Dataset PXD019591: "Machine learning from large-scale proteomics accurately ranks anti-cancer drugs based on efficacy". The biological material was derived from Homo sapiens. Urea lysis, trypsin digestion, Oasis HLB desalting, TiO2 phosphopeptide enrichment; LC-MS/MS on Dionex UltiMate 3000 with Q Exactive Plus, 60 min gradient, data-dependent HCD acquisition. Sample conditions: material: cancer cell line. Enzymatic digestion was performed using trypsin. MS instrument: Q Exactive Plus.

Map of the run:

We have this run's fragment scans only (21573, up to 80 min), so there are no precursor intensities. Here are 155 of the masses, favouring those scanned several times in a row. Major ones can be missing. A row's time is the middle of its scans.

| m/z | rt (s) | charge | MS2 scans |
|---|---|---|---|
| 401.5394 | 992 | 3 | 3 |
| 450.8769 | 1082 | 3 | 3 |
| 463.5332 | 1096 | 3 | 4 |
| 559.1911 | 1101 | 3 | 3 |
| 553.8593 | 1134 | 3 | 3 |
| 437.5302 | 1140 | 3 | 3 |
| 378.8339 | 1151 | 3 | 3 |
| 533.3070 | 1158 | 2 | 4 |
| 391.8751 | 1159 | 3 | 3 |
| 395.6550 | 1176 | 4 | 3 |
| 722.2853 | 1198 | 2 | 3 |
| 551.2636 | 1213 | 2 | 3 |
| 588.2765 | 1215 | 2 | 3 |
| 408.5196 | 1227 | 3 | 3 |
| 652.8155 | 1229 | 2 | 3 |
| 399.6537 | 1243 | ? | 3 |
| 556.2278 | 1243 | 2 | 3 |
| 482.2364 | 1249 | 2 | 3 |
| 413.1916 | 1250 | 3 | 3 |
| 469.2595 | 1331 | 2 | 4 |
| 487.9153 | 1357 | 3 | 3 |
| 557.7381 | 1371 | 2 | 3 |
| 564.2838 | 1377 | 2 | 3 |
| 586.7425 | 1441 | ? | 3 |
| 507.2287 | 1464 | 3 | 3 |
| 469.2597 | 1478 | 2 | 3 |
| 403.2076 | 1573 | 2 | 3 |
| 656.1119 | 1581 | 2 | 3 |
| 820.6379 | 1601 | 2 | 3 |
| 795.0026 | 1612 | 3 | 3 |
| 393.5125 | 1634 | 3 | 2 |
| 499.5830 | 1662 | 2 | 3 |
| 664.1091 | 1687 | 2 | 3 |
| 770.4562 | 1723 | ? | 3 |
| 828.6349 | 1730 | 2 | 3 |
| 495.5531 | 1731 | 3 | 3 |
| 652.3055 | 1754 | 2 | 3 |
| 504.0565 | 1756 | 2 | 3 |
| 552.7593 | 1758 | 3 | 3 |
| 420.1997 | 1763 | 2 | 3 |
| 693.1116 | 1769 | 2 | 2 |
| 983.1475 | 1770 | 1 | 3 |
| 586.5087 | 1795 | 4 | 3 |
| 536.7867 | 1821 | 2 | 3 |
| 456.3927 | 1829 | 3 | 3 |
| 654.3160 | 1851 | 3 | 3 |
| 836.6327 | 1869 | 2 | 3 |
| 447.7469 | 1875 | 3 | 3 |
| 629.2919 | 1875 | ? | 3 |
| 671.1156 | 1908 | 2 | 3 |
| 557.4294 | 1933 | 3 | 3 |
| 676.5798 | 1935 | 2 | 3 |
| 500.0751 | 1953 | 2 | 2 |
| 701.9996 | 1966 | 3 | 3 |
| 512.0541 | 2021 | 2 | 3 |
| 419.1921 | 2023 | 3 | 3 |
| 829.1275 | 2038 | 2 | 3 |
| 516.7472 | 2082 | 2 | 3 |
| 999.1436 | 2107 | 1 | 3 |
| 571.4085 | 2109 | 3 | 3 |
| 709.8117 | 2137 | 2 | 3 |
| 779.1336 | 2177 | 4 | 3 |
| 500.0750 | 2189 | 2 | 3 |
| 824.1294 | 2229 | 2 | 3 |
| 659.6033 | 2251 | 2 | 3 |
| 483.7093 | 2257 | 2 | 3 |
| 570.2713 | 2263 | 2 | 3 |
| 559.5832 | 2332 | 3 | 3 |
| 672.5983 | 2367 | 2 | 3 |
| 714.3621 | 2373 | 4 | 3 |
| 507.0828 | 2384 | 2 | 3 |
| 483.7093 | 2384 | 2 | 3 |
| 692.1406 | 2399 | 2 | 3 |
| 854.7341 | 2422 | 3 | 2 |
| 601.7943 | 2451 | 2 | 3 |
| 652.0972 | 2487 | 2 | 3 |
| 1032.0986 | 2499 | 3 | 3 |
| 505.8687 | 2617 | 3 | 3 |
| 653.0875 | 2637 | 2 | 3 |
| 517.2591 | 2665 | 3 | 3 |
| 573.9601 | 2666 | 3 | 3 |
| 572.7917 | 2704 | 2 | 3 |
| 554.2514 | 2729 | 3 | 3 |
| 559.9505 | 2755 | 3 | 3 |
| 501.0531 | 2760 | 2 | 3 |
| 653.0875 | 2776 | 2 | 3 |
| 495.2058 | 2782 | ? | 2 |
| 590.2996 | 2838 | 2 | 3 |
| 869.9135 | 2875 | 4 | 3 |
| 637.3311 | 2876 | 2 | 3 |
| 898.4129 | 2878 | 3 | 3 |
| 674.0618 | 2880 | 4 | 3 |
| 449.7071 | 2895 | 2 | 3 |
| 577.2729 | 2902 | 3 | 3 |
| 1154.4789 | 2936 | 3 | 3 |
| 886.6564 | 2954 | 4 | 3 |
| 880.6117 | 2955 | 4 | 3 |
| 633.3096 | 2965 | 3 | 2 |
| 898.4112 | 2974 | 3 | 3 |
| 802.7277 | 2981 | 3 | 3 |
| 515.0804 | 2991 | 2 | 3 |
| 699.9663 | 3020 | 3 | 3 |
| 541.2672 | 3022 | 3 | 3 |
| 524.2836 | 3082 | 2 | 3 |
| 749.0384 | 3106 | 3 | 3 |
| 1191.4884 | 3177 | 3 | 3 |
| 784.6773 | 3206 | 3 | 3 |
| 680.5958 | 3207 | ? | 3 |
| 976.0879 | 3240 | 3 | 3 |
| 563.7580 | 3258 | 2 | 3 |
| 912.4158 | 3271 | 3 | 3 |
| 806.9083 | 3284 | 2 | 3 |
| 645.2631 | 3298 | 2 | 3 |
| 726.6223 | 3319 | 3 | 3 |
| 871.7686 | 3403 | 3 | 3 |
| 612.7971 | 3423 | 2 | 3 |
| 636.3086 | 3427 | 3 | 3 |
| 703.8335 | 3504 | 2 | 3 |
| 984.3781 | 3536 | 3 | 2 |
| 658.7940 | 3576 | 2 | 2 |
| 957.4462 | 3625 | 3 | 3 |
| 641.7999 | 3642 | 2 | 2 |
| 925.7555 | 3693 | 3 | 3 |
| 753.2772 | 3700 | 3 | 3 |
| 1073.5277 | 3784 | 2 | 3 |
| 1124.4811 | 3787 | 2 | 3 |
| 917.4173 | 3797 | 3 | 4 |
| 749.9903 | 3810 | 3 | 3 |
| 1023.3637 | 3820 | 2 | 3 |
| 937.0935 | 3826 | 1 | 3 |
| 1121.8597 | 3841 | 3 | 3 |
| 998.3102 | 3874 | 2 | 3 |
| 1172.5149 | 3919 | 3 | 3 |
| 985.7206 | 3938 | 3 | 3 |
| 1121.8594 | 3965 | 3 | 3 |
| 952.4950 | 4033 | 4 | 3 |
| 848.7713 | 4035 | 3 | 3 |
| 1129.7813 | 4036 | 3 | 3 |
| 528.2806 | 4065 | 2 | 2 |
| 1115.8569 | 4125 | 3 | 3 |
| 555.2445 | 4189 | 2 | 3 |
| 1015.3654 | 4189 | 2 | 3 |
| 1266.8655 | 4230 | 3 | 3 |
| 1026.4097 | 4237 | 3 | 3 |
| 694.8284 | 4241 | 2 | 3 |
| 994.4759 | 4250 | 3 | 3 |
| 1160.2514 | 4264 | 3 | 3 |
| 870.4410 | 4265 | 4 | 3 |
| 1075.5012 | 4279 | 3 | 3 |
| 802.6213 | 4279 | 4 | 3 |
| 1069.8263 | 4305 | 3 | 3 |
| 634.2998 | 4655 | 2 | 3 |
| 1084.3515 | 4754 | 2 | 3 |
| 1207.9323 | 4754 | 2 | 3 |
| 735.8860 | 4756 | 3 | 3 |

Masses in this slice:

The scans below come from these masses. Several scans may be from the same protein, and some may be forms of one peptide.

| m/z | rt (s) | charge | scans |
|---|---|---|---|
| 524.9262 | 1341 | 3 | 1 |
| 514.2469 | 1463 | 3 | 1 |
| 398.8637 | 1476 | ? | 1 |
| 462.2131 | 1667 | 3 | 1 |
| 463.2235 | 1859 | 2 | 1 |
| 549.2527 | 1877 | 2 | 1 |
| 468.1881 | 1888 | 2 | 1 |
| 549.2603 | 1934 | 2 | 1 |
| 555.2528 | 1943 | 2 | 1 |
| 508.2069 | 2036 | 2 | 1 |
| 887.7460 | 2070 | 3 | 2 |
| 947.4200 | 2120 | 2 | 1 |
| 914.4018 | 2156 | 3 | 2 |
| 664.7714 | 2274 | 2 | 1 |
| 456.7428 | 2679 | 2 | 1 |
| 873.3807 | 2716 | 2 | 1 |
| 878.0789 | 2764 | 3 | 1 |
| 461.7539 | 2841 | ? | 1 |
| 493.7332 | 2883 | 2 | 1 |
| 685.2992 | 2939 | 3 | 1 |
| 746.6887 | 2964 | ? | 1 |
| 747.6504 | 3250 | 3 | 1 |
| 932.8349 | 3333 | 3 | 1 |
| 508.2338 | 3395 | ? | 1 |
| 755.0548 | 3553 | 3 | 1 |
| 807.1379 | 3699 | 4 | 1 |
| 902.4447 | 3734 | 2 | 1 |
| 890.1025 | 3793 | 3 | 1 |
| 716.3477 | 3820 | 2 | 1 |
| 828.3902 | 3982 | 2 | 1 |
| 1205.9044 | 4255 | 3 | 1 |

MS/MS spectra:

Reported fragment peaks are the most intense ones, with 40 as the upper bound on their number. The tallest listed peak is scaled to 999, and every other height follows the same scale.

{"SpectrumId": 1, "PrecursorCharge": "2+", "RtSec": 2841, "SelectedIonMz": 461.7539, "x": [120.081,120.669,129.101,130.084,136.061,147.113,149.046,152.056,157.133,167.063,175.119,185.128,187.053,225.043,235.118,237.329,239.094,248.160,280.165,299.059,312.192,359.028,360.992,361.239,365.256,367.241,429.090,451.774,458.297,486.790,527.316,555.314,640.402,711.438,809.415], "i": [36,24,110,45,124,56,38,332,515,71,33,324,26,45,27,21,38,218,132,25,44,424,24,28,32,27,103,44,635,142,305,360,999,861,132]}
ID: IALS(+79.97)PITK (confidence 0.99)
Protein: Nuclear pore complex protein Nup133 (NUP133, Q8WUM0)
Peak annotations: 147.11 -> y1, 248.16 -> y2, 458.30 -> y4, 809.42 -> y7, 185.13 -> b2, 129.10 -> y1-18, 130.08 -> y1-17, 527.32 -> y5-98, 640.40 -> y6-98, 711.44 -> y7-98, 157.13 -> a2, 312.19 -> int(PIT)

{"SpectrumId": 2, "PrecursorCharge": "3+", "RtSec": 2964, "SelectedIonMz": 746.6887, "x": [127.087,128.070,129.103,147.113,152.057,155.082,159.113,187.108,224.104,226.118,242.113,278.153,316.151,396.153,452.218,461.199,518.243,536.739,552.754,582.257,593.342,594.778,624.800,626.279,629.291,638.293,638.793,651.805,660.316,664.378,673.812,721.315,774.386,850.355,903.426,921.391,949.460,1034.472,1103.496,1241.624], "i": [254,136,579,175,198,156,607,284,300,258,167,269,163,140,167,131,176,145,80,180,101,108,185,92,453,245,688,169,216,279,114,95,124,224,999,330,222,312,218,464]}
ID: QNSTS(+79.97)LTGKPGALPANLDDMK (confidence 0.30); QNS(+79.97)TSLTGKPGALPANLDDMK (confidence 0.15); QNST(+79.97)SLTGKPGALPANLDDMK (confidence 0.10); QNSTSLT(+79.97)GKPGALPANLDDMK (confidence 0.05)
Too few site-determining ions to place the modification firmly.
Protein: Myocardin-related transcription factor A (MRTFA, Q969V6), if the peptide is right
Peak annotations, taking the likeliest candidate: 147.11 -> y1, 278.15 -> y2, 903.43 -> y8, 452.22 -> y8^2, 1241.62 -> y12, 129.10 -> y1-18, 226.12 -> int(PGA), 626.28 -> int(PANLDD)

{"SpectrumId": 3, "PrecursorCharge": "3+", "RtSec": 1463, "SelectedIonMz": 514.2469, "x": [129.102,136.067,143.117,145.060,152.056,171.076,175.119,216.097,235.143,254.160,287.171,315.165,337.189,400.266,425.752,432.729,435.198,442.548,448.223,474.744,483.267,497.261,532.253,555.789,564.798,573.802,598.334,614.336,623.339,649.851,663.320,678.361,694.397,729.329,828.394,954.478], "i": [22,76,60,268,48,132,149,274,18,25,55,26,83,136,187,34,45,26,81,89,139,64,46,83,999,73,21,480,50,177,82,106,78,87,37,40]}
ID: SGAVYDRPGAS(+79.97)PKR (confidence 0.99)
Protein: Nuclear pore complex protein Nup160 (NUP160, Q12769)
Peak annotations: 175.12 -> y1, 400.27 -> y3, 474.74 -> y8^2, 532.25 -> y9^2, 663.32 -> y11^2, 442.55 -> y11^3, 145.06 -> b2, 216.10 -> b3, 315.17 -> b4, 694.40 -> y7-98, 425.75 -> y8-98^2, 483.27 -> y9-98^2, 564.80 -> y10-98^2, 614.34 -> y11-98^2, 649.85 -> y12-98^2, 678.36 -> y13-98^2, 828.39 -> b8-18, 287.17 -> a4, 254.16 -> int(RP), 435.20 -> int(YDR)

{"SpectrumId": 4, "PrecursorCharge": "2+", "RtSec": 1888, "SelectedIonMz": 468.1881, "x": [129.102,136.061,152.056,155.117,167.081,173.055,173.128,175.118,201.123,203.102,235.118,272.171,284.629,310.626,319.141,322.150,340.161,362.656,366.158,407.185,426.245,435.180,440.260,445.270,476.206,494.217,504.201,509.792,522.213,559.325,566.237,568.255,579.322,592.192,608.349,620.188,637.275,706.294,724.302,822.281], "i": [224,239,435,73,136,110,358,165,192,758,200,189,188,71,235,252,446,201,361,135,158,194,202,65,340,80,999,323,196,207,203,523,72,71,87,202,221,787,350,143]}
ID: ISS(+79.97)PMHPS (confidence 0.99)
Protein: Transcription elongation factor SPT5 (SUPT5H, O00267)
Peak annotations: 203.10 -> y2, 340.16 -> y3, 568.26 -> y5, 284.63 -> y5^2, 822.28 -> y7, 201.12 -> b2, 322.15 -> y3-18, 637.28 -> y6-98, 319.14 -> y6-98^2, 724.30 -> y7-98, 362.66 -> y7-98^2, 173.13 -> a2, 366.16 -> int(PMH)

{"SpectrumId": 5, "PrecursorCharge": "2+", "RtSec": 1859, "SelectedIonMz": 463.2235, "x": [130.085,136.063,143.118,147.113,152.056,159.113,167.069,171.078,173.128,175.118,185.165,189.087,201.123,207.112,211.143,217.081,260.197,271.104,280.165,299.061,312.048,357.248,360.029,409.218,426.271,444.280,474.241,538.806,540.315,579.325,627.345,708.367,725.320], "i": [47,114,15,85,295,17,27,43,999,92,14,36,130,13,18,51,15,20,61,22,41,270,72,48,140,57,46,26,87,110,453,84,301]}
ID: SLSNS(+79.97)PIK (confidence 0.65); SLS(+79.97)NSPIK (confidence 0.35)
Too few site-determining ions to place the modification firmly.
Protein: Transcriptional regulator ATRX (ATRX, P46100)
Peak annotations, taking the likeliest candidate: 147.11 -> y1, 260.20 -> y2, 357.25 -> y3, 725.32 -> y6, 201.12 -> b2, 130.09 -> y1-17, 426.27 -> y4-98, 540.32 -> y5-98, 627.35 -> y6-98, 173.13 -> a2, 211.14 -> int(PI)

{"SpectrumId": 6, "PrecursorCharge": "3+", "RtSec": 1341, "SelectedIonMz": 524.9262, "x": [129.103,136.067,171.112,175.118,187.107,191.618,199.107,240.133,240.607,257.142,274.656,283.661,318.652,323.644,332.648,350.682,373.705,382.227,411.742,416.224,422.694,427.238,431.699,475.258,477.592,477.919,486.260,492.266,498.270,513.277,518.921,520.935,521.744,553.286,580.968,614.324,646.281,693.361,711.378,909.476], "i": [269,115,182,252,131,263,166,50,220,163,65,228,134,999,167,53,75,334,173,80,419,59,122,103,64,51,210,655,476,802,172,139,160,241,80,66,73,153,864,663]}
ID: RRS(+79.97)PSPTPTPGPSR (confidence 0.98)
Protein: Histone H3-like centromeric protein A (CENPA, P49450)
Peak annotations: 175.12 -> y1, 416.22 -> y4, 513.28 -> y5, 257.14 -> y5^2, 614.32 -> y6, 711.38 -> y7, 909.48 -> y9, 240.61 -> b3^2, 332.65 -> b5^2, 431.70 -> b7^2, 693.36 -> y7-18, 382.23 -> b3-98, 191.62 -> b3-98^2, 646.28 -> b5-18, 283.66 -> b5-98^2, 323.64 -> b5-18^2, 422.69 -> b7-18^2, 521.74 -> b9-18^2, 492.27 -> precursor-98^3, 518.92 -> precursor-18^3, 171.11 -> int(PT-28), 199.11 -> int(PT)

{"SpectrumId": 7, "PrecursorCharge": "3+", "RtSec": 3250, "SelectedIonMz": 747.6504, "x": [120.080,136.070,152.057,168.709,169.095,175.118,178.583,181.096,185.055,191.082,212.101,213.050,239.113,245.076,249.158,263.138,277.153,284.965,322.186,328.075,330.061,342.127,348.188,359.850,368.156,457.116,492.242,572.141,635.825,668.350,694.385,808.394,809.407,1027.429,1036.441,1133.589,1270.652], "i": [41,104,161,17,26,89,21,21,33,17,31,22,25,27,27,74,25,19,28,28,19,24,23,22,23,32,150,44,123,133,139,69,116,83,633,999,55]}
ID: VS(+79.97)DDEDETHPNIDTASLFR (confidence 0.90)
Protein: Hsp90 co-chaperone Cdc37 (CDC37, Q16543)
Peak annotations: 175.12 -> y1, 322.19 -> y2, 694.39 -> y6, 809.41 -> y7, 1133.59 -> y10, 1270.65 -> y11, 635.83 -> y11^2, 808.39 -> y14^2, 169.10 -> b2-98, 212.10 -> int(PN), 239.11 -> int(TH), 245.08 -> int(DE), 348.19 -> int(SLF), 368.16 -> int(ETH), 120.08 -> imm F

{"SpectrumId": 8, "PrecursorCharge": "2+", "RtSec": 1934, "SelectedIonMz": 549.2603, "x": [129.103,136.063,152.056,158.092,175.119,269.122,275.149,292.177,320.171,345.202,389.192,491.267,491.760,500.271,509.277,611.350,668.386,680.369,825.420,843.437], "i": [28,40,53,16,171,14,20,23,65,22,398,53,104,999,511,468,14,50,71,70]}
ID: no reliable match

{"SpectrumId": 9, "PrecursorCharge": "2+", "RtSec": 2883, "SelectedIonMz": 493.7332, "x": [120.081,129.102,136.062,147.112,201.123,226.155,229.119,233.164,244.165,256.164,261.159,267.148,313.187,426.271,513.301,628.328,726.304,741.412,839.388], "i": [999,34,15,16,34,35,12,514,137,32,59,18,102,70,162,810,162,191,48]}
ID: FLDSIS(+79.97)PK (confidence 0.98)
Protein: Zinc finger protein 800 (ZNF800, Q2TB10)
Peak annotations: 147.11 -> y1, 244.17 -> y2, 726.30 -> y6, 839.39 -> y7, 261.16 -> b2, 129.10 -> y1-18, 226.16 -> y2-18, 313.19 -> y3-98, 426.27 -> y4-98, 513.30 -> y5-98, 628.33 -> y6-98, 741.41 -> y7-98, 233.16 -> a2, 201.12 -> int(SI), 229.12 -> int(LD), 120.08 -> imm F

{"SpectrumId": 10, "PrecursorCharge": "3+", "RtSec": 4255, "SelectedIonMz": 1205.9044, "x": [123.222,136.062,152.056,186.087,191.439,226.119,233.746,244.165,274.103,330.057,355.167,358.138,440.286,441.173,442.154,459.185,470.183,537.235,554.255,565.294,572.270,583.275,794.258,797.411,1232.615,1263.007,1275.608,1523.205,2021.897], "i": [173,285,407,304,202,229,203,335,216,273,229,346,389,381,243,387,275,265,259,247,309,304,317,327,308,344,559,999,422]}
ID: NAGDTLPQEDLPLTKPEMFENPLY(+79.97)GSLSSFPK (confidence 0.70); NAGDTLPQEDLPLTKPEMFENPLYGS(+79.97)LSSFPK (confidence 0.15)
Too few site-determining ions to place the modification firmly.
Protein: Phosphatidylinositol 3,4,5-trisphosphate 5-phosphatase 1 (INPP5D, Q92835)
Peak annotations, taking the likeliest candidate: 244.17 -> y2, 565.29 -> y5, 1275.61 -> y11, 186.09 -> b2, 358.14 -> b4, 459.19 -> b5, 572.27 -> b6, 797.41 -> b15^2, 441.17 -> b5-18, 442.15 -> b5-17, 554.26 -> b6-18, 274.10 -> int(GDT), 440.29 -> int(PLTK), 583.28 -> int(PQEDL)

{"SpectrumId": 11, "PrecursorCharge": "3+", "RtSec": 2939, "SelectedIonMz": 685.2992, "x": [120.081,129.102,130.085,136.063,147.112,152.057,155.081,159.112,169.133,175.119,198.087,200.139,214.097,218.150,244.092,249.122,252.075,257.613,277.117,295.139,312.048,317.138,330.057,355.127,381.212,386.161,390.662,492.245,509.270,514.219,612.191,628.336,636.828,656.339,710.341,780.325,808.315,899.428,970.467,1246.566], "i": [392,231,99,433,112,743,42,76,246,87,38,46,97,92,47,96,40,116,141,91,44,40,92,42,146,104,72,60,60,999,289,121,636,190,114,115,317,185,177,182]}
ID: RC(+57.02)S(+79.97)QPVFEADQFQYAK (confidence 0.99)
Protein: T-cell activation Rho GTPase-activating protein (TAGAP, Q8N103)
Peak annotations: 147.11 -> y1, 218.15 -> y2, 381.21 -> y3, 509.27 -> y4, 656.34 -> y5, 899.43 -> y7, 970.47 -> y8, 1246.57 -> y10, 317.14 -> b2, 612.19 -> b4, 355.13 -> b5^2, 808.32 -> b6, 129.10 -> y1-18, 130.09 -> y1-17, 200.14 -> y2-18, 492.25 -> y4-17, 386.16 -> b3-98, 514.22 -> b4-98, 257.61 -> b4-98^2, 710.34 -> b6-98, 780.33 -> a6, 244.09 -> int(DQ), 249.12 -> int(FE-28), 277.12 -> int(FE), 120.08 -> imm F

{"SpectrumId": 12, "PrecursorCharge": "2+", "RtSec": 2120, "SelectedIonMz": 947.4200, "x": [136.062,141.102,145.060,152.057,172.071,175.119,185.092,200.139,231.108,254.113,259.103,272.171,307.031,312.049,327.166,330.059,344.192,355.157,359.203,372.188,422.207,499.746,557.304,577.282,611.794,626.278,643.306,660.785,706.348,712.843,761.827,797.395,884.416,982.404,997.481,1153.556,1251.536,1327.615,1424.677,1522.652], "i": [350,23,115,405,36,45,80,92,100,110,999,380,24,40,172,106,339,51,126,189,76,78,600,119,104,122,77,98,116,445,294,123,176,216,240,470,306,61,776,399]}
ID: SGNIPSSPTASGGGS(+79.97)PTSPR (confidence 0.98)
Protein: Bridging integrator 2 (BIN2, Q9UBW5)
Peak annotations: 175.12 -> y1, 272.17 -> y2, 359.20 -> y3, 557.30 -> y5, 982.40 -> y10, 1251.54 -> y13, 626.28 -> y13^2, 1522.65 -> y16, 761.83 -> y16^2, 145.06 -> b2, 259.10 -> b3, 372.19 -> b4, 643.31 -> b7, 797.40 -> y9-98, 884.42 -> y10-98, 1153.56 -> y13-98, 577.28 -> y13-98^2, 660.79 -> y14-18^2, 1327.62 -> y15-98, 1424.68 -> y16-98, 712.84 -> y16-98^2, 355.16 -> b4-17, 231.11 -> a3, 344.19 -> a4, 172.07 -> int(GN), 185.09 -> int(PS)

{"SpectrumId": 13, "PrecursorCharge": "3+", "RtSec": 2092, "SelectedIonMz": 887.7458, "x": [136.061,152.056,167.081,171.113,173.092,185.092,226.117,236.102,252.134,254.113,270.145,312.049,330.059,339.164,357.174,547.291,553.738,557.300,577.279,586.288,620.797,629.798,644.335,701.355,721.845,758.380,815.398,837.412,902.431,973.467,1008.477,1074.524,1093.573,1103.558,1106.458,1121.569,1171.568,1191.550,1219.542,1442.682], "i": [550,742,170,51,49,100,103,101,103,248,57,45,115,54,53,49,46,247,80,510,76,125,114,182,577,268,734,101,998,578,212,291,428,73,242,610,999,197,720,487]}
ID: ATAS(+79.97)PRPSSGNIPSSPTASGGGSPTSPR (confidence 0.75); ATASPRPS(+79.97)SGNIPSSPTASGGGSPTSPR (confidence 0.10); ATASPRPSS(+79.97)GNIPSSPTASGGGSPTSPR (confidence 0.10)
Too few site-determining ions to place the modification firmly.
Protein: Bridging integrator 2 (BIN2, Q9UBW5)
Peak annotations, taking the likeliest candidate: 557.30 -> y5, 644.34 -> y6, 701.36 -> y7, 758.38 -> y8, 815.40 -> y9, 902.43 -> y10, 973.47 -> y11, 1074.52 -> y12, 1171.57 -> y13, 586.29 -> y13^2, 629.80 -> y14^2, 1442.68 -> y16, 721.85 -> y16^2, 173.09 -> b2, 1106.46 -> b11, 553.74 -> b11^2, 1219.54 -> b12, 577.28 -> y13-18^2, 620.80 -> y14-18^2, 226.12 -> b3-18, 837.41 -> b9-98, 1008.48 -> b11-98, 1121.57 -> b12-98, 1191.55 -> a12, 167.08 -> int(PS-18), 185.09 -> int(PS), 252.13 -> int(PTA-18), 270.15 -> int(PTA), 357.17 -> int(SPTA)

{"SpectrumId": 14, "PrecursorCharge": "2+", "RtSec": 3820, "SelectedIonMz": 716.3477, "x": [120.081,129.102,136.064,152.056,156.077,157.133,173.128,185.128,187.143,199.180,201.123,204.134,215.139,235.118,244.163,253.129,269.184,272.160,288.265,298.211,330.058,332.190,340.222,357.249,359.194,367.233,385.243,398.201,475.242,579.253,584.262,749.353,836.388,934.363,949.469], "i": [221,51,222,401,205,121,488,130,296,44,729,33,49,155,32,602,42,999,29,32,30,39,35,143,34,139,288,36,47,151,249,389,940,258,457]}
ID: SLALLSGLS(+79.97)QEPH (confidence 0.98)
Protein: Gasdermin-D (GSDMD, P57764)
Peak annotations: 156.08 -> y1, 253.13 -> y2, 934.36 -> y8, 201.12 -> b2, 272.16 -> b3, 385.24 -> b4, 235.12 -> y2-18, 579.25 -> y5-98, 749.35 -> y7-98, 836.39 -> y8-98, 949.47 -> y9-98, 475.24 -> y9-98^2, 367.23 -> b4-18, 173.13 -> a2, 244.16 -> a3, 357.25 -> a4, 157.13 -> int(LA-28), 185.13 -> int(LA), 298.21 -> int(LAL)

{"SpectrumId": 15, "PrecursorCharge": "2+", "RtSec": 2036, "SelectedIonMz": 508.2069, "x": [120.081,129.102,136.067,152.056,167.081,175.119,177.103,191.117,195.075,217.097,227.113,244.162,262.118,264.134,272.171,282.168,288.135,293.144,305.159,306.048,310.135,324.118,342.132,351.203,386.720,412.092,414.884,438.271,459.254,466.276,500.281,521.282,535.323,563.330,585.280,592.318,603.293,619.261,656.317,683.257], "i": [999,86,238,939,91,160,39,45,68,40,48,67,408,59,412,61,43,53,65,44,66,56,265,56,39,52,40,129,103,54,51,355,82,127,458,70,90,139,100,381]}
ID: GGFAPM(+15.99)S(+79.97)PR (confidence 0.99)
Protein: Transcription elongation factor SPT5 (SUPT5H, O00267)
Peak annotations: 175.12 -> y1, 272.17 -> y2, 683.26 -> y5, 342.13 -> y5^2, 262.12 -> b3, 585.28 -> y5-98, 619.26 -> y5-64, 293.14 -> y5-98^2, 310.14 -> y5-64^2, 656.32 -> y6-98, 412.09 -> int(PM(+15.99)S(+79.97)), 120.08 -> imm F

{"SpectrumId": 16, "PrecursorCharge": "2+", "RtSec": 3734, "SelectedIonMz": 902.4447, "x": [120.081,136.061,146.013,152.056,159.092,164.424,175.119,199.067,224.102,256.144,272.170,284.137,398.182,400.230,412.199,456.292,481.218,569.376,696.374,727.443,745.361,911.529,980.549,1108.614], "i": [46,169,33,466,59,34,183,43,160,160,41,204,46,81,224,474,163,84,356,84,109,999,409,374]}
ID: ISNPWQS(+79.97)PSGTLPALR (confidence 0.99)
Protein: Metaxin-1 (MTX1, Q13505)
Peak annotations: 175.12 -> y1, 456.29 -> y4, 569.38 -> y5, 727.44 -> y7, 911.53 -> y9, 745.36 -> y13^2, 980.55 -> y10-98, 1108.61 -> y11-98, 696.37 -> y13-98^2, 256.14 -> int(PW-28), 284.14 -> int(PW), 398.18 -> int(NPW), 412.20 -> int(PWQ), 159.09 -> imm W

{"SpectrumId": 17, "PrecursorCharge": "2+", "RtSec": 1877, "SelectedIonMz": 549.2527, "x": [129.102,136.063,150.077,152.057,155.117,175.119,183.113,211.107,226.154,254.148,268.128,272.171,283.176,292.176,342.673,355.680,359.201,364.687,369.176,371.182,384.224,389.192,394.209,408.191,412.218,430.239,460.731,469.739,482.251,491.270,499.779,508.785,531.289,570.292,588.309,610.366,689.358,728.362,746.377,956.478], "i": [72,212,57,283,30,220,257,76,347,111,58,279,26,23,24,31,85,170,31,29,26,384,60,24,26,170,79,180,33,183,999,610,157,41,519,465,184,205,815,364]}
ID: AS(+79.97)LGTGTASPR (confidence 0.99)
Protein: Bridging integrator 2 (BIN2, Q9UBW5)
Peak annotations: 175.12 -> y1, 272.17 -> y2, 359.20 -> y3, 430.24 -> y4, 531.29 -> y5, 588.31 -> y6, 689.36 -> y7, 746.38 -> y8, 364.69 -> y8-18^2, 254.15 -> b3-98, 412.22 -> b5-98, 570.29 -> b7-98, 728.36 -> b9-98

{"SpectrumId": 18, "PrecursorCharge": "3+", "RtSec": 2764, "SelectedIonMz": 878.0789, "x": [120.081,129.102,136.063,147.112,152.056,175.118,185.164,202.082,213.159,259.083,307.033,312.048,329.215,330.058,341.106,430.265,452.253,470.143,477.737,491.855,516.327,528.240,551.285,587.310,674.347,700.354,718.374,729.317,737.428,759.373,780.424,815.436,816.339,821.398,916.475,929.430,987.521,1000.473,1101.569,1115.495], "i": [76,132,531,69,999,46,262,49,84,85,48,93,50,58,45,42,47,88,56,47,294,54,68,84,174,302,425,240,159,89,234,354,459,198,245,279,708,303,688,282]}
ID: VLFRPSDTANSSNQDALSSNTS(+79.97)LK (confidence 0.80); VLFRPSDTANSSNQDALSSNT(+79.97)SLK (confidence 0.20)
Too few site-determining ions to place the modification firmly.
Protein: ER membrane protein complex subunit 5 (MMGT1, Q8N4V1)
Peak annotations, taking the likeliest candidate: 147.11 -> y1, 528.24 -> y4, 729.32 -> y6, 816.34 -> y7, 929.43 -> y8, 1000.47 -> y9, 1115.50 -> y10, 213.16 -> b2, 516.33 -> b4, 815.44 -> b7, 916.48 -> b8, 987.52 -> b9, 1101.57 -> b10, 551.29 -> b10^2, 759.37 -> b14^2, 129.10 -> y1-18, 329.22 -> y3-98, 430.27 -> y4-98, 718.37 -> y7-98, 185.16 -> a2, 202.08 -> int(NS), 120.08 -> imm F

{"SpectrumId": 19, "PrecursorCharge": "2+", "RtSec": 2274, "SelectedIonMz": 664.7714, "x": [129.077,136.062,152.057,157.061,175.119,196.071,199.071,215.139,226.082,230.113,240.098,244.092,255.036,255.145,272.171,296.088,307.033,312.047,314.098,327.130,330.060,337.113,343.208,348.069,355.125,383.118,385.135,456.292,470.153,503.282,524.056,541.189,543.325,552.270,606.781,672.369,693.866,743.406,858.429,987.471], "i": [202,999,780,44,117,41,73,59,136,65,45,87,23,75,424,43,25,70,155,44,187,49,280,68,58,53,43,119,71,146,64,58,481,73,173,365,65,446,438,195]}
ID: SS(+79.97)SEDAESLAPR (confidence 0.60); S(+79.97)SSEDAESLAPR (confidence 0.30); SSS(+79.97)EDAESLAPR (confidence 0.05)
Too few site-determining ions to place the modification firmly.
Protein: La-related protein 7 (LARP7, Q4G0J3)
Peak annotations, taking the likeliest candidate: 175.12 -> y1, 272.17 -> y2, 343.21 -> y3, 456.29 -> y4, 543.33 -> y5, 672.37 -> y6, 743.41 -> y7, 858.43 -> y8, 987.47 -> y9, 255.04 -> b2, 255.15 -> y2-17, 157.06 -> b2-98, 244.09 -> b3-98

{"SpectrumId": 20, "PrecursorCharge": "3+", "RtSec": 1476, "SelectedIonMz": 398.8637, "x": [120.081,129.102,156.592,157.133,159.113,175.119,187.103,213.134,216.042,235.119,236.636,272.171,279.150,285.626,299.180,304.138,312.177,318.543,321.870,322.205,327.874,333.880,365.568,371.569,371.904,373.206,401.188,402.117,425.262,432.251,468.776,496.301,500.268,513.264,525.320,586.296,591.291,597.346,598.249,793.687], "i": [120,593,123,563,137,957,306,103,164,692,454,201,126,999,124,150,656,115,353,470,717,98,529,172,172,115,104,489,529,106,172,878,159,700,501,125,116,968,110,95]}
ID: Y(+79.97)RVAEALHR (confidence 0.95)
Protein: Isoform 3 of Dystonin (DST, Q03001-3)
Peak annotations: 175.12 -> y1, 312.18 -> y2, 156.59 -> y2^2, 425.26 -> y3, 213.13 -> y3^2, 496.30 -> y4, 285.63 -> b4^2, 216.04 -> a1

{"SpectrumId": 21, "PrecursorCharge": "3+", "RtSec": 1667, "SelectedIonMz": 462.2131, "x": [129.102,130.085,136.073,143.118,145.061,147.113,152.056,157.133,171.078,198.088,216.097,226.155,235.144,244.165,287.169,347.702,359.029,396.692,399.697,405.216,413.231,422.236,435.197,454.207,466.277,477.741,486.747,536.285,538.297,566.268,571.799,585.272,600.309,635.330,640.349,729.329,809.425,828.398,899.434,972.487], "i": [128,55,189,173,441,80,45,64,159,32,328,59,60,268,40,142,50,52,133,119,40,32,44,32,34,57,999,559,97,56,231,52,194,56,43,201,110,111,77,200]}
Compared with scan 3, this peptide measures about 156.10 Da lighter. The peaks in common include that scan's b2 and b3. Shifted by that mass, divided by the ion's charge: that scan's y3 to 244.17 (y2 here), y8^2 to 396.69 (y7^2 here), y9^2 to 454.21 (y8^2 here), y11^2 to 585.27 (y10^2 here).
ID: SGAVYDRPGAS(+79.97)PK (confidence 0.99)
Protein: Nuclear pore complex protein Nup160 (NUP160, Q12769)
Peak annotations: 147.11 -> y1, 244.17 -> y2, 396.69 -> y7^2, 454.21 -> y8^2, 585.27 -> y10^2, 145.06 -> b2, 216.10 -> b3, 129.10 -> y1-18, 130.09 -> y1-17, 226.16 -> y2-18, 538.30 -> y6-98, 347.70 -> y7-98^2, 809.43 -> y8-98, 405.22 -> y8-98^2, 972.49 -> y9-98, 486.75 -> y9-98^2, 536.29 -> y10-98^2, 571.80 -> y11-98^2, 600.31 -> y12-98^2, 198.09 -> b3-18, 828.40 -> b8-18, 435.20 -> int(YDR)

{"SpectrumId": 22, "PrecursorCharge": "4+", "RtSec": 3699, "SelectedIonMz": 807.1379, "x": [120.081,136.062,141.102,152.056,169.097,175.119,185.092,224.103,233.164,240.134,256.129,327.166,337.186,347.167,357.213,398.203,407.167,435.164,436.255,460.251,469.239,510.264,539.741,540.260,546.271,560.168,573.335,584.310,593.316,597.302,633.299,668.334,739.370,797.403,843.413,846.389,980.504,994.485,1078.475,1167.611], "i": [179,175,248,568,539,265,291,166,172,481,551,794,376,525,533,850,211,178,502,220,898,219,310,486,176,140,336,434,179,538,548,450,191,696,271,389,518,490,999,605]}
ID: (+42.01)-AAAAAAAGAAGSAAPAAAAGAPGSGGAPSGS(+79.97)QGVLIGDR (confidence 0.55); (+42.01)-AAAAAAAGAAGSAAPAAAAGAPGSGGAPS(+79.97)GSQGVLIGDR (confidence 0.30)
Too few site-determining ions to place the modification firmly.
Protein: Cyclin-L2 (CCNL2, Q96S94)
Peak annotations, taking the likeliest candidate: 175.12 -> y1, 347.17 -> y3, 460.25 -> y4, 573.34 -> y5, 633.30 -> y12^2, 846.39 -> y18^2, 185.09 -> b2, 256.13 -> b3, 327.17 -> b4, 398.20 -> b5, 469.24 -> b6, 597.30 -> b8, 668.33 -> b9, 739.37 -> b10, 1167.61 -> y12-98, 584.31 -> y12-98^2, 797.40 -> y18-98^2, 141.10 -> int(AP-28), 169.10 -> int(AP), 240.13 -> int(AAP)

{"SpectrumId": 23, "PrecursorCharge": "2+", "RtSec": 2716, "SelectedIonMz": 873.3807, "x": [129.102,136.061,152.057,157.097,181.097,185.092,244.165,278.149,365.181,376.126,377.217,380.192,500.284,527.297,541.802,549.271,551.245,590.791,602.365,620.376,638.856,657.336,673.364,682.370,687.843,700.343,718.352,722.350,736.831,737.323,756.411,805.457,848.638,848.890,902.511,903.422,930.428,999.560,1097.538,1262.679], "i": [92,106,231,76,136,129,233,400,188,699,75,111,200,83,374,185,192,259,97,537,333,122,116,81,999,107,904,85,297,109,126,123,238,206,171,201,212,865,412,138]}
ID: GESPPT(+79.97)PPGQPPIS(+79.97)PK (confidence 0.90)
Protein: Phosphatidylinositol 3,4,5-trisphosphate 5-phosphatase 1 (INPP5D, Q92835)
Peak annotations: 244.17 -> y2, 718.35 -> y6, 1097.54 -> y10, 549.27 -> y10^2, 736.83 -> y13^2, 129.10 -> y1-18, 620.38 -> y6-98, 700.34 -> y6-18, 805.46 -> y8-98, 902.51 -> y9-98, 999.56 -> y10-98, 500.28 -> y10-98^2, 590.79 -> y11-98^2, 687.84 -> y13-98^2, 551.25 -> b6-98, 930.43 -> b10-98, 157.10 -> int(SP-28), 185.09 -> int(SP), 376.13 -> int(PPT(+79.97)), 380.19 -> int(PPGQ)

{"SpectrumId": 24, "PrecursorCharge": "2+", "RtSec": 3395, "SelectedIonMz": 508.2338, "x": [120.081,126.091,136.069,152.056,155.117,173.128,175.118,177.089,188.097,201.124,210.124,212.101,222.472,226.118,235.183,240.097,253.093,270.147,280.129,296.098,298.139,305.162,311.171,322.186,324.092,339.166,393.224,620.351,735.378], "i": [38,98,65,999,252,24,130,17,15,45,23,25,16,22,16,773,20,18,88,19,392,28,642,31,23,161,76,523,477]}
ID: S(+79.97)LDINAFR (confidence 0.99)
Protein: Stromal membrane-associated protein 2 (SMAP2, Q8WU79)
Peak annotations: 175.12 -> y1, 322.19 -> y2, 393.22 -> y3, 620.35 -> y5, 735.38 -> y6, 305.16 -> y2-17, 298.14 -> b3-98, 253.09 -> a2, 120.08 -> imm F

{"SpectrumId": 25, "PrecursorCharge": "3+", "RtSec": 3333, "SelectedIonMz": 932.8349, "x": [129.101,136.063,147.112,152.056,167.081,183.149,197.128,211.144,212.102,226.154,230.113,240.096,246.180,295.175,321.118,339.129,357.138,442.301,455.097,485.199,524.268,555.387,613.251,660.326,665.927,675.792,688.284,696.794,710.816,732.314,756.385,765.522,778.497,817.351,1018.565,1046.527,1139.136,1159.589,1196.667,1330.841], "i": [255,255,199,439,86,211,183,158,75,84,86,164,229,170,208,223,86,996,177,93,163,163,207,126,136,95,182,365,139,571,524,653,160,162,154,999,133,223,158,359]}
ID: EGSTQQLQTTS(+79.97)PKPLVQQPILPVVK (confidence 0.60); EGSTQQLQTT(+79.97)SPKPLVQQPILPVVK (confidence 0.10); EGSTQQLQT(+79.97)TSPKPLVQQPILPVVK (confidence 0.10); EGS(+79.97)TQQLQTTSPKPLVQQPILPVVK (confidence 0.05)
Too few site-determining ions to place the modification firmly.
Protein: Isoform 3 of RNA-binding protein 26 (RBM26, Q5T8P6-3)
Peak annotations, taking the likeliest candidate: 147.11 -> y1, 246.18 -> y2, 442.30 -> y4, 555.39 -> y5, 765.52 -> y7, 1330.84 -> y12, 665.93 -> y12^2, 778.50 -> y14^2, 129.10 -> y1-18, 1018.57 -> y18-17^2, 1139.14 -> y20-17^2, 357.14 -> b4-18, 485.20 -> b5-18, 613.25 -> b6-18

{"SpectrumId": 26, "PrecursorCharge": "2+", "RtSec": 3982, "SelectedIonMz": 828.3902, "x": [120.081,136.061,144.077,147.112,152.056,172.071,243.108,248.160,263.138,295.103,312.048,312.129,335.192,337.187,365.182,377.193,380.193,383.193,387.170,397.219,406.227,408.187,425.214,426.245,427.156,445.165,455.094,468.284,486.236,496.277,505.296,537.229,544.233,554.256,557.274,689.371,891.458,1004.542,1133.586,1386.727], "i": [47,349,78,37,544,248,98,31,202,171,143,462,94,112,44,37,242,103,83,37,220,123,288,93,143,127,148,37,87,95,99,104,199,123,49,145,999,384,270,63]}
ID: unidentified

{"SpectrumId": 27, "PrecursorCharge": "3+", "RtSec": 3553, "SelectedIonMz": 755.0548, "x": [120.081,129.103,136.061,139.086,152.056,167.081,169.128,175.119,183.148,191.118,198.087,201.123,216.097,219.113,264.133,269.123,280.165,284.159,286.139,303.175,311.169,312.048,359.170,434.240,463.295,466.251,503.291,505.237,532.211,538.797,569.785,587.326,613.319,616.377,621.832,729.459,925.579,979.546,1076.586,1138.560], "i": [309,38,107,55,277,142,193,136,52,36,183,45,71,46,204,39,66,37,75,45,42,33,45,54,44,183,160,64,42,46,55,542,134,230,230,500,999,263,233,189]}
ID: FAQSAPGS(+79.97)PLSSQPVLITVQR (confidence 0.35); FAQSAPGSPLS(+79.97)SQPVLITVQR (confidence 0.30); FAQSAPGSPLSS(+79.97)QPVLITVQR (confidence 0.25)
Too few site-determining ions to place the modification firmly.
Protein: Forkhead box protein K2 (FOXK2, Q01167)
Peak annotations, taking the likeliest candidate: 175.12 -> y1, 303.18 -> y2, 503.29 -> y4, 616.38 -> y5, 729.46 -> y6, 925.58 -> y8, 463.30 -> y8^2, 219.11 -> b2, 505.24 -> b5, 191.12 -> a2, 198.09 -> int(QS-18), 201.12 -> int(LS), 216.10 -> int(QS), 532.21 -> int(PGS(+79.97)PL), 120.08 -> imm F

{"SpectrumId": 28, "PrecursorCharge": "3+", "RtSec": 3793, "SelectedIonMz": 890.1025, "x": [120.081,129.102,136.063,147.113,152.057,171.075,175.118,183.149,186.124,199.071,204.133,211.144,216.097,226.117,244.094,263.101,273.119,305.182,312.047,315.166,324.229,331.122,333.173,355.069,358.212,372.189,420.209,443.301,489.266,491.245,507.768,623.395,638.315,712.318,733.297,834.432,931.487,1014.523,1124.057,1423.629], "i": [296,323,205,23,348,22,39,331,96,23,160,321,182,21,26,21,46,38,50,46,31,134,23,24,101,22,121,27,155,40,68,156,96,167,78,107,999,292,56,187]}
ID: IPLFNTDVDNLEGKT(+79.97)PPVFASEGK (confidence 0.90)
Protein: Pseudouridylate synthase 7 homolog (PUS7, Q96PZ0)
Peak annotations: 147.11 -> y1, 204.13 -> y2, 333.17 -> y3, 420.21 -> y4, 491.25 -> y5, 638.32 -> y6, 834.43 -> y8, 931.49 -> y9, 211.14 -> b2, 324.23 -> b3, 129.10 -> y1-18, 186.12 -> y2-18, 315.17 -> y3-18, 1014.52 -> y10-98, 507.77 -> y10-98^2, 1124.06 -> y21-98^2, 183.15 -> a2, 216.10 -> int(NT), 331.12 -> int(NTD), 358.21 -> int(PLF), 120.08 -> imm F

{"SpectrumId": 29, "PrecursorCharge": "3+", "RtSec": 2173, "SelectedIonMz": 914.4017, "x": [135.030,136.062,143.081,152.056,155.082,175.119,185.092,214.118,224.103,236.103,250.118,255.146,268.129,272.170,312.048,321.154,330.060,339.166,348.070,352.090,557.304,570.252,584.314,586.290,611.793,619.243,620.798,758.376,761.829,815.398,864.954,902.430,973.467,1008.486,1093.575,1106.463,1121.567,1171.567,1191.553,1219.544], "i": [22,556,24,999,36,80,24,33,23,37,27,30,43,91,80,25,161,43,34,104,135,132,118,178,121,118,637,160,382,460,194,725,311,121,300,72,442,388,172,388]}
ID: ATASPRPS(+79.97)SGNIPSS(+79.97)PTASGGGSPTSPR (confidence 0.35); ATASPRPSS(+79.97)GNIPSS(+79.97)PTASGGGSPTSPR (confidence 0.25); ATAS(+79.97)PRPSSGNIPSS(+79.97)PTASGGGSPTSPR (confidence 0.20); AT(+79.97)ASPRPSSGNIPSS(+79.97)PTASGGGSPTSPR (confidence 0.05)
Too few site-determining ions to place the modification firmly.
Protein: Bridging integrator 2 (BIN2, Q9UBW5)
Peak annotations, taking the likeliest candidate: 175.12 -> y1, 272.17 -> y2, 557.30 -> y5, 758.38 -> y8, 815.40 -> y9, 902.43 -> y10, 973.47 -> y11, 1171.57 -> y13, 586.29 -> y13^2, 761.83 -> y16^2, 584.31 -> b6, 1106.46 -> b11, 1219.54 -> b12, 255.15 -> y2-17, 620.80 -> y14-98^2, 155.08 -> b2-18, 1008.49 -> b11-98, 1121.57 -> b12-98, 1191.55 -> a12, 185.09 -> int(SP), 352.09 -> int(PS(+79.97)S)

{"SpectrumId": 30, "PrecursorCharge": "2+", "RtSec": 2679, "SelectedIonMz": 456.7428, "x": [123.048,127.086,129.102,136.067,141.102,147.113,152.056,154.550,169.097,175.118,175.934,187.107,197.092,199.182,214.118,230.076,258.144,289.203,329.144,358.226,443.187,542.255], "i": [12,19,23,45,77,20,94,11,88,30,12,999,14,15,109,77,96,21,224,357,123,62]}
ID: no confident match

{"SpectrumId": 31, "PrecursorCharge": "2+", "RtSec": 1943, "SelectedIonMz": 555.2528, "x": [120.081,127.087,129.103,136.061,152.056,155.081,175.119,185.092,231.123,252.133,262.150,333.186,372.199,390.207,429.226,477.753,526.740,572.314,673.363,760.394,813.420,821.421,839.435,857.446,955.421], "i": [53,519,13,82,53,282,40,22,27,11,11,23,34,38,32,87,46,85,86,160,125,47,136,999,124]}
ID: GPPSTS(+79.97)LGASR (confidence 0.90); GPPST(+79.97)SLGASR (confidence 0.05)
Too few site-determining ions to place the modification firmly.
Protein: Unconventional myosin-If (MYO1F, O00160)
Peak annotations, taking the likeliest candidate: 175.12 -> y1, 262.15 -> y2, 333.19 -> y3, 390.21 -> y4, 955.42 -> y9, 526.74 -> y10^2, 155.08 -> b2, 252.13 -> b3, 372.20 -> y4-18, 572.31 -> y6-98, 673.36 -> y7-98, 760.39 -> y8-98, 857.45 -> y9-98, 429.23 -> y9-98^2, 477.75 -> y10-98^2, 127.09 -> a2, 185.09 -> int(PS)

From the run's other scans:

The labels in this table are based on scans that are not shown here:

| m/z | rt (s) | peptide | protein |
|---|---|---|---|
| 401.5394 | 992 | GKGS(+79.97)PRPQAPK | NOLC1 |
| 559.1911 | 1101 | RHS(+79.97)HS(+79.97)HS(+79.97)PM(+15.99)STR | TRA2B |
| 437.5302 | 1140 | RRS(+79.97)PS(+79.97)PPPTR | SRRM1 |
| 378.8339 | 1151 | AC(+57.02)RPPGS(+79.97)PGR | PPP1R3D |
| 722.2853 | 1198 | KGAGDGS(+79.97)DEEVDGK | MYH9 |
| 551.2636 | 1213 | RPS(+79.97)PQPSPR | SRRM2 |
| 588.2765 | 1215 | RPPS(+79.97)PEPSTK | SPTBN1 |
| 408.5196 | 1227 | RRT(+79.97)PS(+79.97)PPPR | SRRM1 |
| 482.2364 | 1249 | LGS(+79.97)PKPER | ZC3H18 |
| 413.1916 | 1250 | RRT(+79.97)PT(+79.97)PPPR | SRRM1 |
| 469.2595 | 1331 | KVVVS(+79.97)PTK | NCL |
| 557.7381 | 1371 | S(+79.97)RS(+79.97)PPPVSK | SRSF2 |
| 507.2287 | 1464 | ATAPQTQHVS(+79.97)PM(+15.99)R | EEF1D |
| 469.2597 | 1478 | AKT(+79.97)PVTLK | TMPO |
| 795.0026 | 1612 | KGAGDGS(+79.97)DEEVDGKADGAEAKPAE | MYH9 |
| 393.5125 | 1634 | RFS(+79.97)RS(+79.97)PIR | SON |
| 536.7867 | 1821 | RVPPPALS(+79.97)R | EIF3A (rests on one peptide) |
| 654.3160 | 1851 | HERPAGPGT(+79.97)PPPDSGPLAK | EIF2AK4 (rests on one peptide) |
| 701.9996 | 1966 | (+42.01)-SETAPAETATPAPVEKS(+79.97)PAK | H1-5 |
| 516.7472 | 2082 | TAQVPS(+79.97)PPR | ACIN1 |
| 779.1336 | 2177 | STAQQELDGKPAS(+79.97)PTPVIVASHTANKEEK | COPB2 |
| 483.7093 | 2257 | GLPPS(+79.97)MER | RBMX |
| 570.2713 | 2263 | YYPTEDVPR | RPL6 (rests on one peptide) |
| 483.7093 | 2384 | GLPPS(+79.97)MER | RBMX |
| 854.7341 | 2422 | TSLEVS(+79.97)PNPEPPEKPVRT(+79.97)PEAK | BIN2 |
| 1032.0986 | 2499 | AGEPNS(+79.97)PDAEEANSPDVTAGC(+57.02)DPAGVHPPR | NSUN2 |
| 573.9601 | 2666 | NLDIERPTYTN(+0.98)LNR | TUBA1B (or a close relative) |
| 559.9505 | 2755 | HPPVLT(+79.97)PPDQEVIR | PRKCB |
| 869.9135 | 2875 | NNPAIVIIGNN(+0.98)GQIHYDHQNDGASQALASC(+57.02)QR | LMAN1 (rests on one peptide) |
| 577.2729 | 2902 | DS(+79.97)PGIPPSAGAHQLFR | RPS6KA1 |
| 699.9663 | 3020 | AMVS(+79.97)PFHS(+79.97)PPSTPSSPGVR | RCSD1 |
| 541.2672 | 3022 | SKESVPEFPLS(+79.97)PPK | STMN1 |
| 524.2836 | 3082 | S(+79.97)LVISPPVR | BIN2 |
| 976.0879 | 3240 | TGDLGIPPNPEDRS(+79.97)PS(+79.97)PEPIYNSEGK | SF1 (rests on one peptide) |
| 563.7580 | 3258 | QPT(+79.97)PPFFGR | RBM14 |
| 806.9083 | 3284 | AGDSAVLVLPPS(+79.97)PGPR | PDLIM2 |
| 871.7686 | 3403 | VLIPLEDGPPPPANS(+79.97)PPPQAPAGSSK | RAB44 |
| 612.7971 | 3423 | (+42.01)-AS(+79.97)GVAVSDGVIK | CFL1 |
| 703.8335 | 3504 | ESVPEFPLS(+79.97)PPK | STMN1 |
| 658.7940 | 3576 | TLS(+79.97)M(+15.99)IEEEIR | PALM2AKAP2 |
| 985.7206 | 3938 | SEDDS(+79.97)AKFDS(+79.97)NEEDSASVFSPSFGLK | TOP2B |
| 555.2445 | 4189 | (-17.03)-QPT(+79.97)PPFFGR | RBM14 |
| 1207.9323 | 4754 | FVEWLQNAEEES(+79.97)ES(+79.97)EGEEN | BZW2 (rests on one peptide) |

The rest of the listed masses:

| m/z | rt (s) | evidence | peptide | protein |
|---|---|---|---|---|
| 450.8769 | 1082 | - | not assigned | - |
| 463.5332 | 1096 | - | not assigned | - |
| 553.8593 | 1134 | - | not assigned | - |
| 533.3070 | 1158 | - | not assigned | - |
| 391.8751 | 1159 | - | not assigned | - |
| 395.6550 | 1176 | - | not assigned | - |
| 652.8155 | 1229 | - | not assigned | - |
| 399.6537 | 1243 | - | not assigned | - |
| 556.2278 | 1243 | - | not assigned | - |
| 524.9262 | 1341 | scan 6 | RRS(+79.97)PSPTPTPGPSR | CENPA |
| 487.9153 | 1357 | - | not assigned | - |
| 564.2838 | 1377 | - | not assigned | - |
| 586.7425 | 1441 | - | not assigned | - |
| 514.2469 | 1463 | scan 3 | SGAVYDRPGAS(+79.97)PKR | NUP160 |
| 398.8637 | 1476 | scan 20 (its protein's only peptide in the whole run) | Y(+79.97)RVAEALHR | DST (rests on one peptide) |
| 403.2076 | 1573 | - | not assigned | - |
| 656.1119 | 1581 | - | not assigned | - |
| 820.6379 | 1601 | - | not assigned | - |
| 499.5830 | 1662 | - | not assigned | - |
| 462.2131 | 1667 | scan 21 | SGAVYDRPGAS(+79.97)PK | NUP160 |
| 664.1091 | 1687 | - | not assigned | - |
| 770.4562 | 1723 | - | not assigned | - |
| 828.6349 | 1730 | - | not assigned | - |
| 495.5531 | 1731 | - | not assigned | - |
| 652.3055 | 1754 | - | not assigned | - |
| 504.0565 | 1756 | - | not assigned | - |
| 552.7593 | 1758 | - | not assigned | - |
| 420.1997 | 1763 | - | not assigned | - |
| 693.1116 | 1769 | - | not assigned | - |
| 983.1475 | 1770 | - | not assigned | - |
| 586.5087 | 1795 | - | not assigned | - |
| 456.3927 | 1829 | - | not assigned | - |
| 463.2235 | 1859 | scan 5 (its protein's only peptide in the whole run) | SLSNS(+79.97)PIK (site uncertain) | ATRX (rests on one peptide) |
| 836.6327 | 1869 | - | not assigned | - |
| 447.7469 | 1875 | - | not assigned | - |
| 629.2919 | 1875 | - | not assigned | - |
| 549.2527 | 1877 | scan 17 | AS(+79.97)LGTGTASPR | BIN2 |
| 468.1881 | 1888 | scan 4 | ISS(+79.97)PMHPS | SUPT5H |
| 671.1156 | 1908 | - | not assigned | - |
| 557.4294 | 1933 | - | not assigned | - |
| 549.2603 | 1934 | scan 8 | not assigned | - |
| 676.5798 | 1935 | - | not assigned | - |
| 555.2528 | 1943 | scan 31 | GPPSTS(+79.97)LGASR (site uncertain) | MYO1F |
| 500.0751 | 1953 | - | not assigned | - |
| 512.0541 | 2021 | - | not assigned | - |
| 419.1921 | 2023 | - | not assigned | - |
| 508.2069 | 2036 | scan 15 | GGFAPM(+15.99)S(+79.97)PR | SUPT5H |
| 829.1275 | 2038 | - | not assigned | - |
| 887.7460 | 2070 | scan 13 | ATAS(+79.97)PRPSSGNIPSSPTASGGGSPTSPR (site uncertain) | BIN2 |
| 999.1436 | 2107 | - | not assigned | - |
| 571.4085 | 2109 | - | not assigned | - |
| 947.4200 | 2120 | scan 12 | SGNIPSSPTASGGGS(+79.97)PTSPR | BIN2 |
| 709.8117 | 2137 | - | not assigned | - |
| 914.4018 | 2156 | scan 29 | ATASPRPS(+79.97)SGNIPSS(+79.97)PTASGGGSPTSPR (site uncertain) | BIN2 |
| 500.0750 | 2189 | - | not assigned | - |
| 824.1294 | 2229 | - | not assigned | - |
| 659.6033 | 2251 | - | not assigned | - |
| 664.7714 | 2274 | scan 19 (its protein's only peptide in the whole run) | SS(+79.97)SEDAESLAPR (site uncertain) | LARP7 (rests on one peptide) |
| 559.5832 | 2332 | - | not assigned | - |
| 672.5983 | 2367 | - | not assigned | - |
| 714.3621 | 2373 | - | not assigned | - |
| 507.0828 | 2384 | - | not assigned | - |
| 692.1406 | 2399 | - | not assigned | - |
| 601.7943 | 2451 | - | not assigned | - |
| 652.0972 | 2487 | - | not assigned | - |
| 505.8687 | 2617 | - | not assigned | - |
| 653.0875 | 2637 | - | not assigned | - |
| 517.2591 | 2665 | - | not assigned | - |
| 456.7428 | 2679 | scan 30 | not assigned | - |
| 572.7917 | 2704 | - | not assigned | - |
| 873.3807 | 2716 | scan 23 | GESPPT(+79.97)PPGQPPIS(+79.97)PK | INPP5D |
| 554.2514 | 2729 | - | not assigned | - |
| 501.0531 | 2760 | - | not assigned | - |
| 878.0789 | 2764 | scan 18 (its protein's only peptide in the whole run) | VLFRPSDTANSSNQDALSSNTS(+79.97)LK (site uncertain) | MMGT1 (rests on one peptide) |
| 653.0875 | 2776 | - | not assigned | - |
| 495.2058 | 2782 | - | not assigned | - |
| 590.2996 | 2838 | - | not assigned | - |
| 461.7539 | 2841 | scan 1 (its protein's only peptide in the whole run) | IALS(+79.97)PITK | NUP133 (rests on one peptide) |
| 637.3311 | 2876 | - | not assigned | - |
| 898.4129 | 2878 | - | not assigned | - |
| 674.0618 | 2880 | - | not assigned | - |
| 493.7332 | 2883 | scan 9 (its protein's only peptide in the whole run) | FLDSIS(+79.97)PK | ZNF800 (rests on one peptide) |
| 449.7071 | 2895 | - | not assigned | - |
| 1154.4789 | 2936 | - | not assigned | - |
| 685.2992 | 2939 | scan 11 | RC(+57.02)S(+79.97)QPVFEADQFQYAK | TAGAP |
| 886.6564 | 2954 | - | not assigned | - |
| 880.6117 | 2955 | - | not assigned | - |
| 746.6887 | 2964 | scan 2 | QNSTS(+79.97)LTGKPGALPANLDDMK (only a guess) | MRTFA, if the peptide is right |
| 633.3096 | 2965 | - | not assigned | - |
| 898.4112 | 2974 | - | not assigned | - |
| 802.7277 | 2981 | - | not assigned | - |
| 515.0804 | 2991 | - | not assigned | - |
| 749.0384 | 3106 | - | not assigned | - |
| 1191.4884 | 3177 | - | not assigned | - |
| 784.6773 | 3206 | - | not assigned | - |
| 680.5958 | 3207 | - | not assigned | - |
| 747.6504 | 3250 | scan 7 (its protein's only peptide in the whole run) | VS(+79.97)DDEDETHPNIDTASLFR | CDC37 (rests on one peptide) |
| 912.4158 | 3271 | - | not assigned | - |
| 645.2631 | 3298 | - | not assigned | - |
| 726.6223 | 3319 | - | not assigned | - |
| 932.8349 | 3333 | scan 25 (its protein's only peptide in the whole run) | EGSTQQLQTTS(+79.97)PKPLVQQPILPVVK (site uncertain) | RBM26 (rests on one peptide) |
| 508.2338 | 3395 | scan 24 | S(+79.97)LDINAFR | SMAP2 |
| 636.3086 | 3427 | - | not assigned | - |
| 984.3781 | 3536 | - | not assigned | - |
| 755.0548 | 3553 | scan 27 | FAQSAPGS(+79.97)PLSSQPVLITVQR (site uncertain) | FOXK2 |
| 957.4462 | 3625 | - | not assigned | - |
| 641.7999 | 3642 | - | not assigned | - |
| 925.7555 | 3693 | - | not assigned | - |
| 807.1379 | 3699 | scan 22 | (+42.01)-AAAAAAAGAAGSAAPAAAAGAPGSGGAPSGS(+79.97)QGVLIGDR (site uncertain) | CCNL2 |
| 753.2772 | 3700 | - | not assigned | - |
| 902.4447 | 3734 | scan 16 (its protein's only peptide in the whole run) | ISNPWQS(+79.97)PSGTLPALR | MTX1 (rests on one peptide) |
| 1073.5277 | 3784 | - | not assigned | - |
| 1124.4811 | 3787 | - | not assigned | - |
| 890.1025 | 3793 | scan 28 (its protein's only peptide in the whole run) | IPLFNTDVDNLEGKT(+79.97)PPVFASEGK | PUS7 (rests on one peptide) |
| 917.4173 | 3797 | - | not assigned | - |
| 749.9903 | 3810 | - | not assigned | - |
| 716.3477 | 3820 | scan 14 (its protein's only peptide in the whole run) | SLALLSGLS(+79.97)QEPH | GSDMD (rests on one peptide) |
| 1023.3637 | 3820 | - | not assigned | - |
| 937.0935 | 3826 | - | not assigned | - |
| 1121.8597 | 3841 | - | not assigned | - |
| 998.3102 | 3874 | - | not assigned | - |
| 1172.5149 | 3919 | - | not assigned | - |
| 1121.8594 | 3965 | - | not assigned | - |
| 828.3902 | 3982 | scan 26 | not assigned | - |
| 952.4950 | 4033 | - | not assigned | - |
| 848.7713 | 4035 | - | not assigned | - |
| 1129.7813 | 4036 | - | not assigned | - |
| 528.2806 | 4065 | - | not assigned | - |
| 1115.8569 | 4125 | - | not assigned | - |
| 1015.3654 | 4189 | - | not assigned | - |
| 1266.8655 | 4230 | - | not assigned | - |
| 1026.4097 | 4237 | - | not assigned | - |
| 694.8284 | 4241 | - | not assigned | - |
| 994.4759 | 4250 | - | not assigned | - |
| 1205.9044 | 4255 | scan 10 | NAGDTLPQEDLPLTKPEMFENPLY(+79.97)GSLSSFPK (site uncertain) | INPP5D |
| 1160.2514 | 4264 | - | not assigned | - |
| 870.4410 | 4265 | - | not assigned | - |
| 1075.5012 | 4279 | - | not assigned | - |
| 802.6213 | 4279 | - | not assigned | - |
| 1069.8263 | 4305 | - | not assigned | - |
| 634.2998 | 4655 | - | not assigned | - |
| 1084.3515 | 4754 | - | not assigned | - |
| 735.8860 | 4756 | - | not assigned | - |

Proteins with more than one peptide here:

- Scans 3 and 21: 2 peptides of Nuclear pore complex protein Nup160 (NUP160, Q12769). These scans cover residues 1147-1160 of its 1436 residues.
- Scans 4 and 15: 2 peptides of Transcription elongation factor SPT5 (SUPT5H, O00267). These scans cover residues 660-676 of its 1087 residues.
- Scans 10 and 23: 2 peptides of Phosphatidylinositol 3,4,5-trisphosphate 5-phosphatase 1 (INPP5D, Q92835). These scans cover residues 958-973 and 999-1030 of its 1189 residues.
- Scans 12, 13, 17 and 29: 3 peptides of Bridging integrator 2 (BIN2, Q9UBW5). These scans cover residues 422-460 of its 565 residues.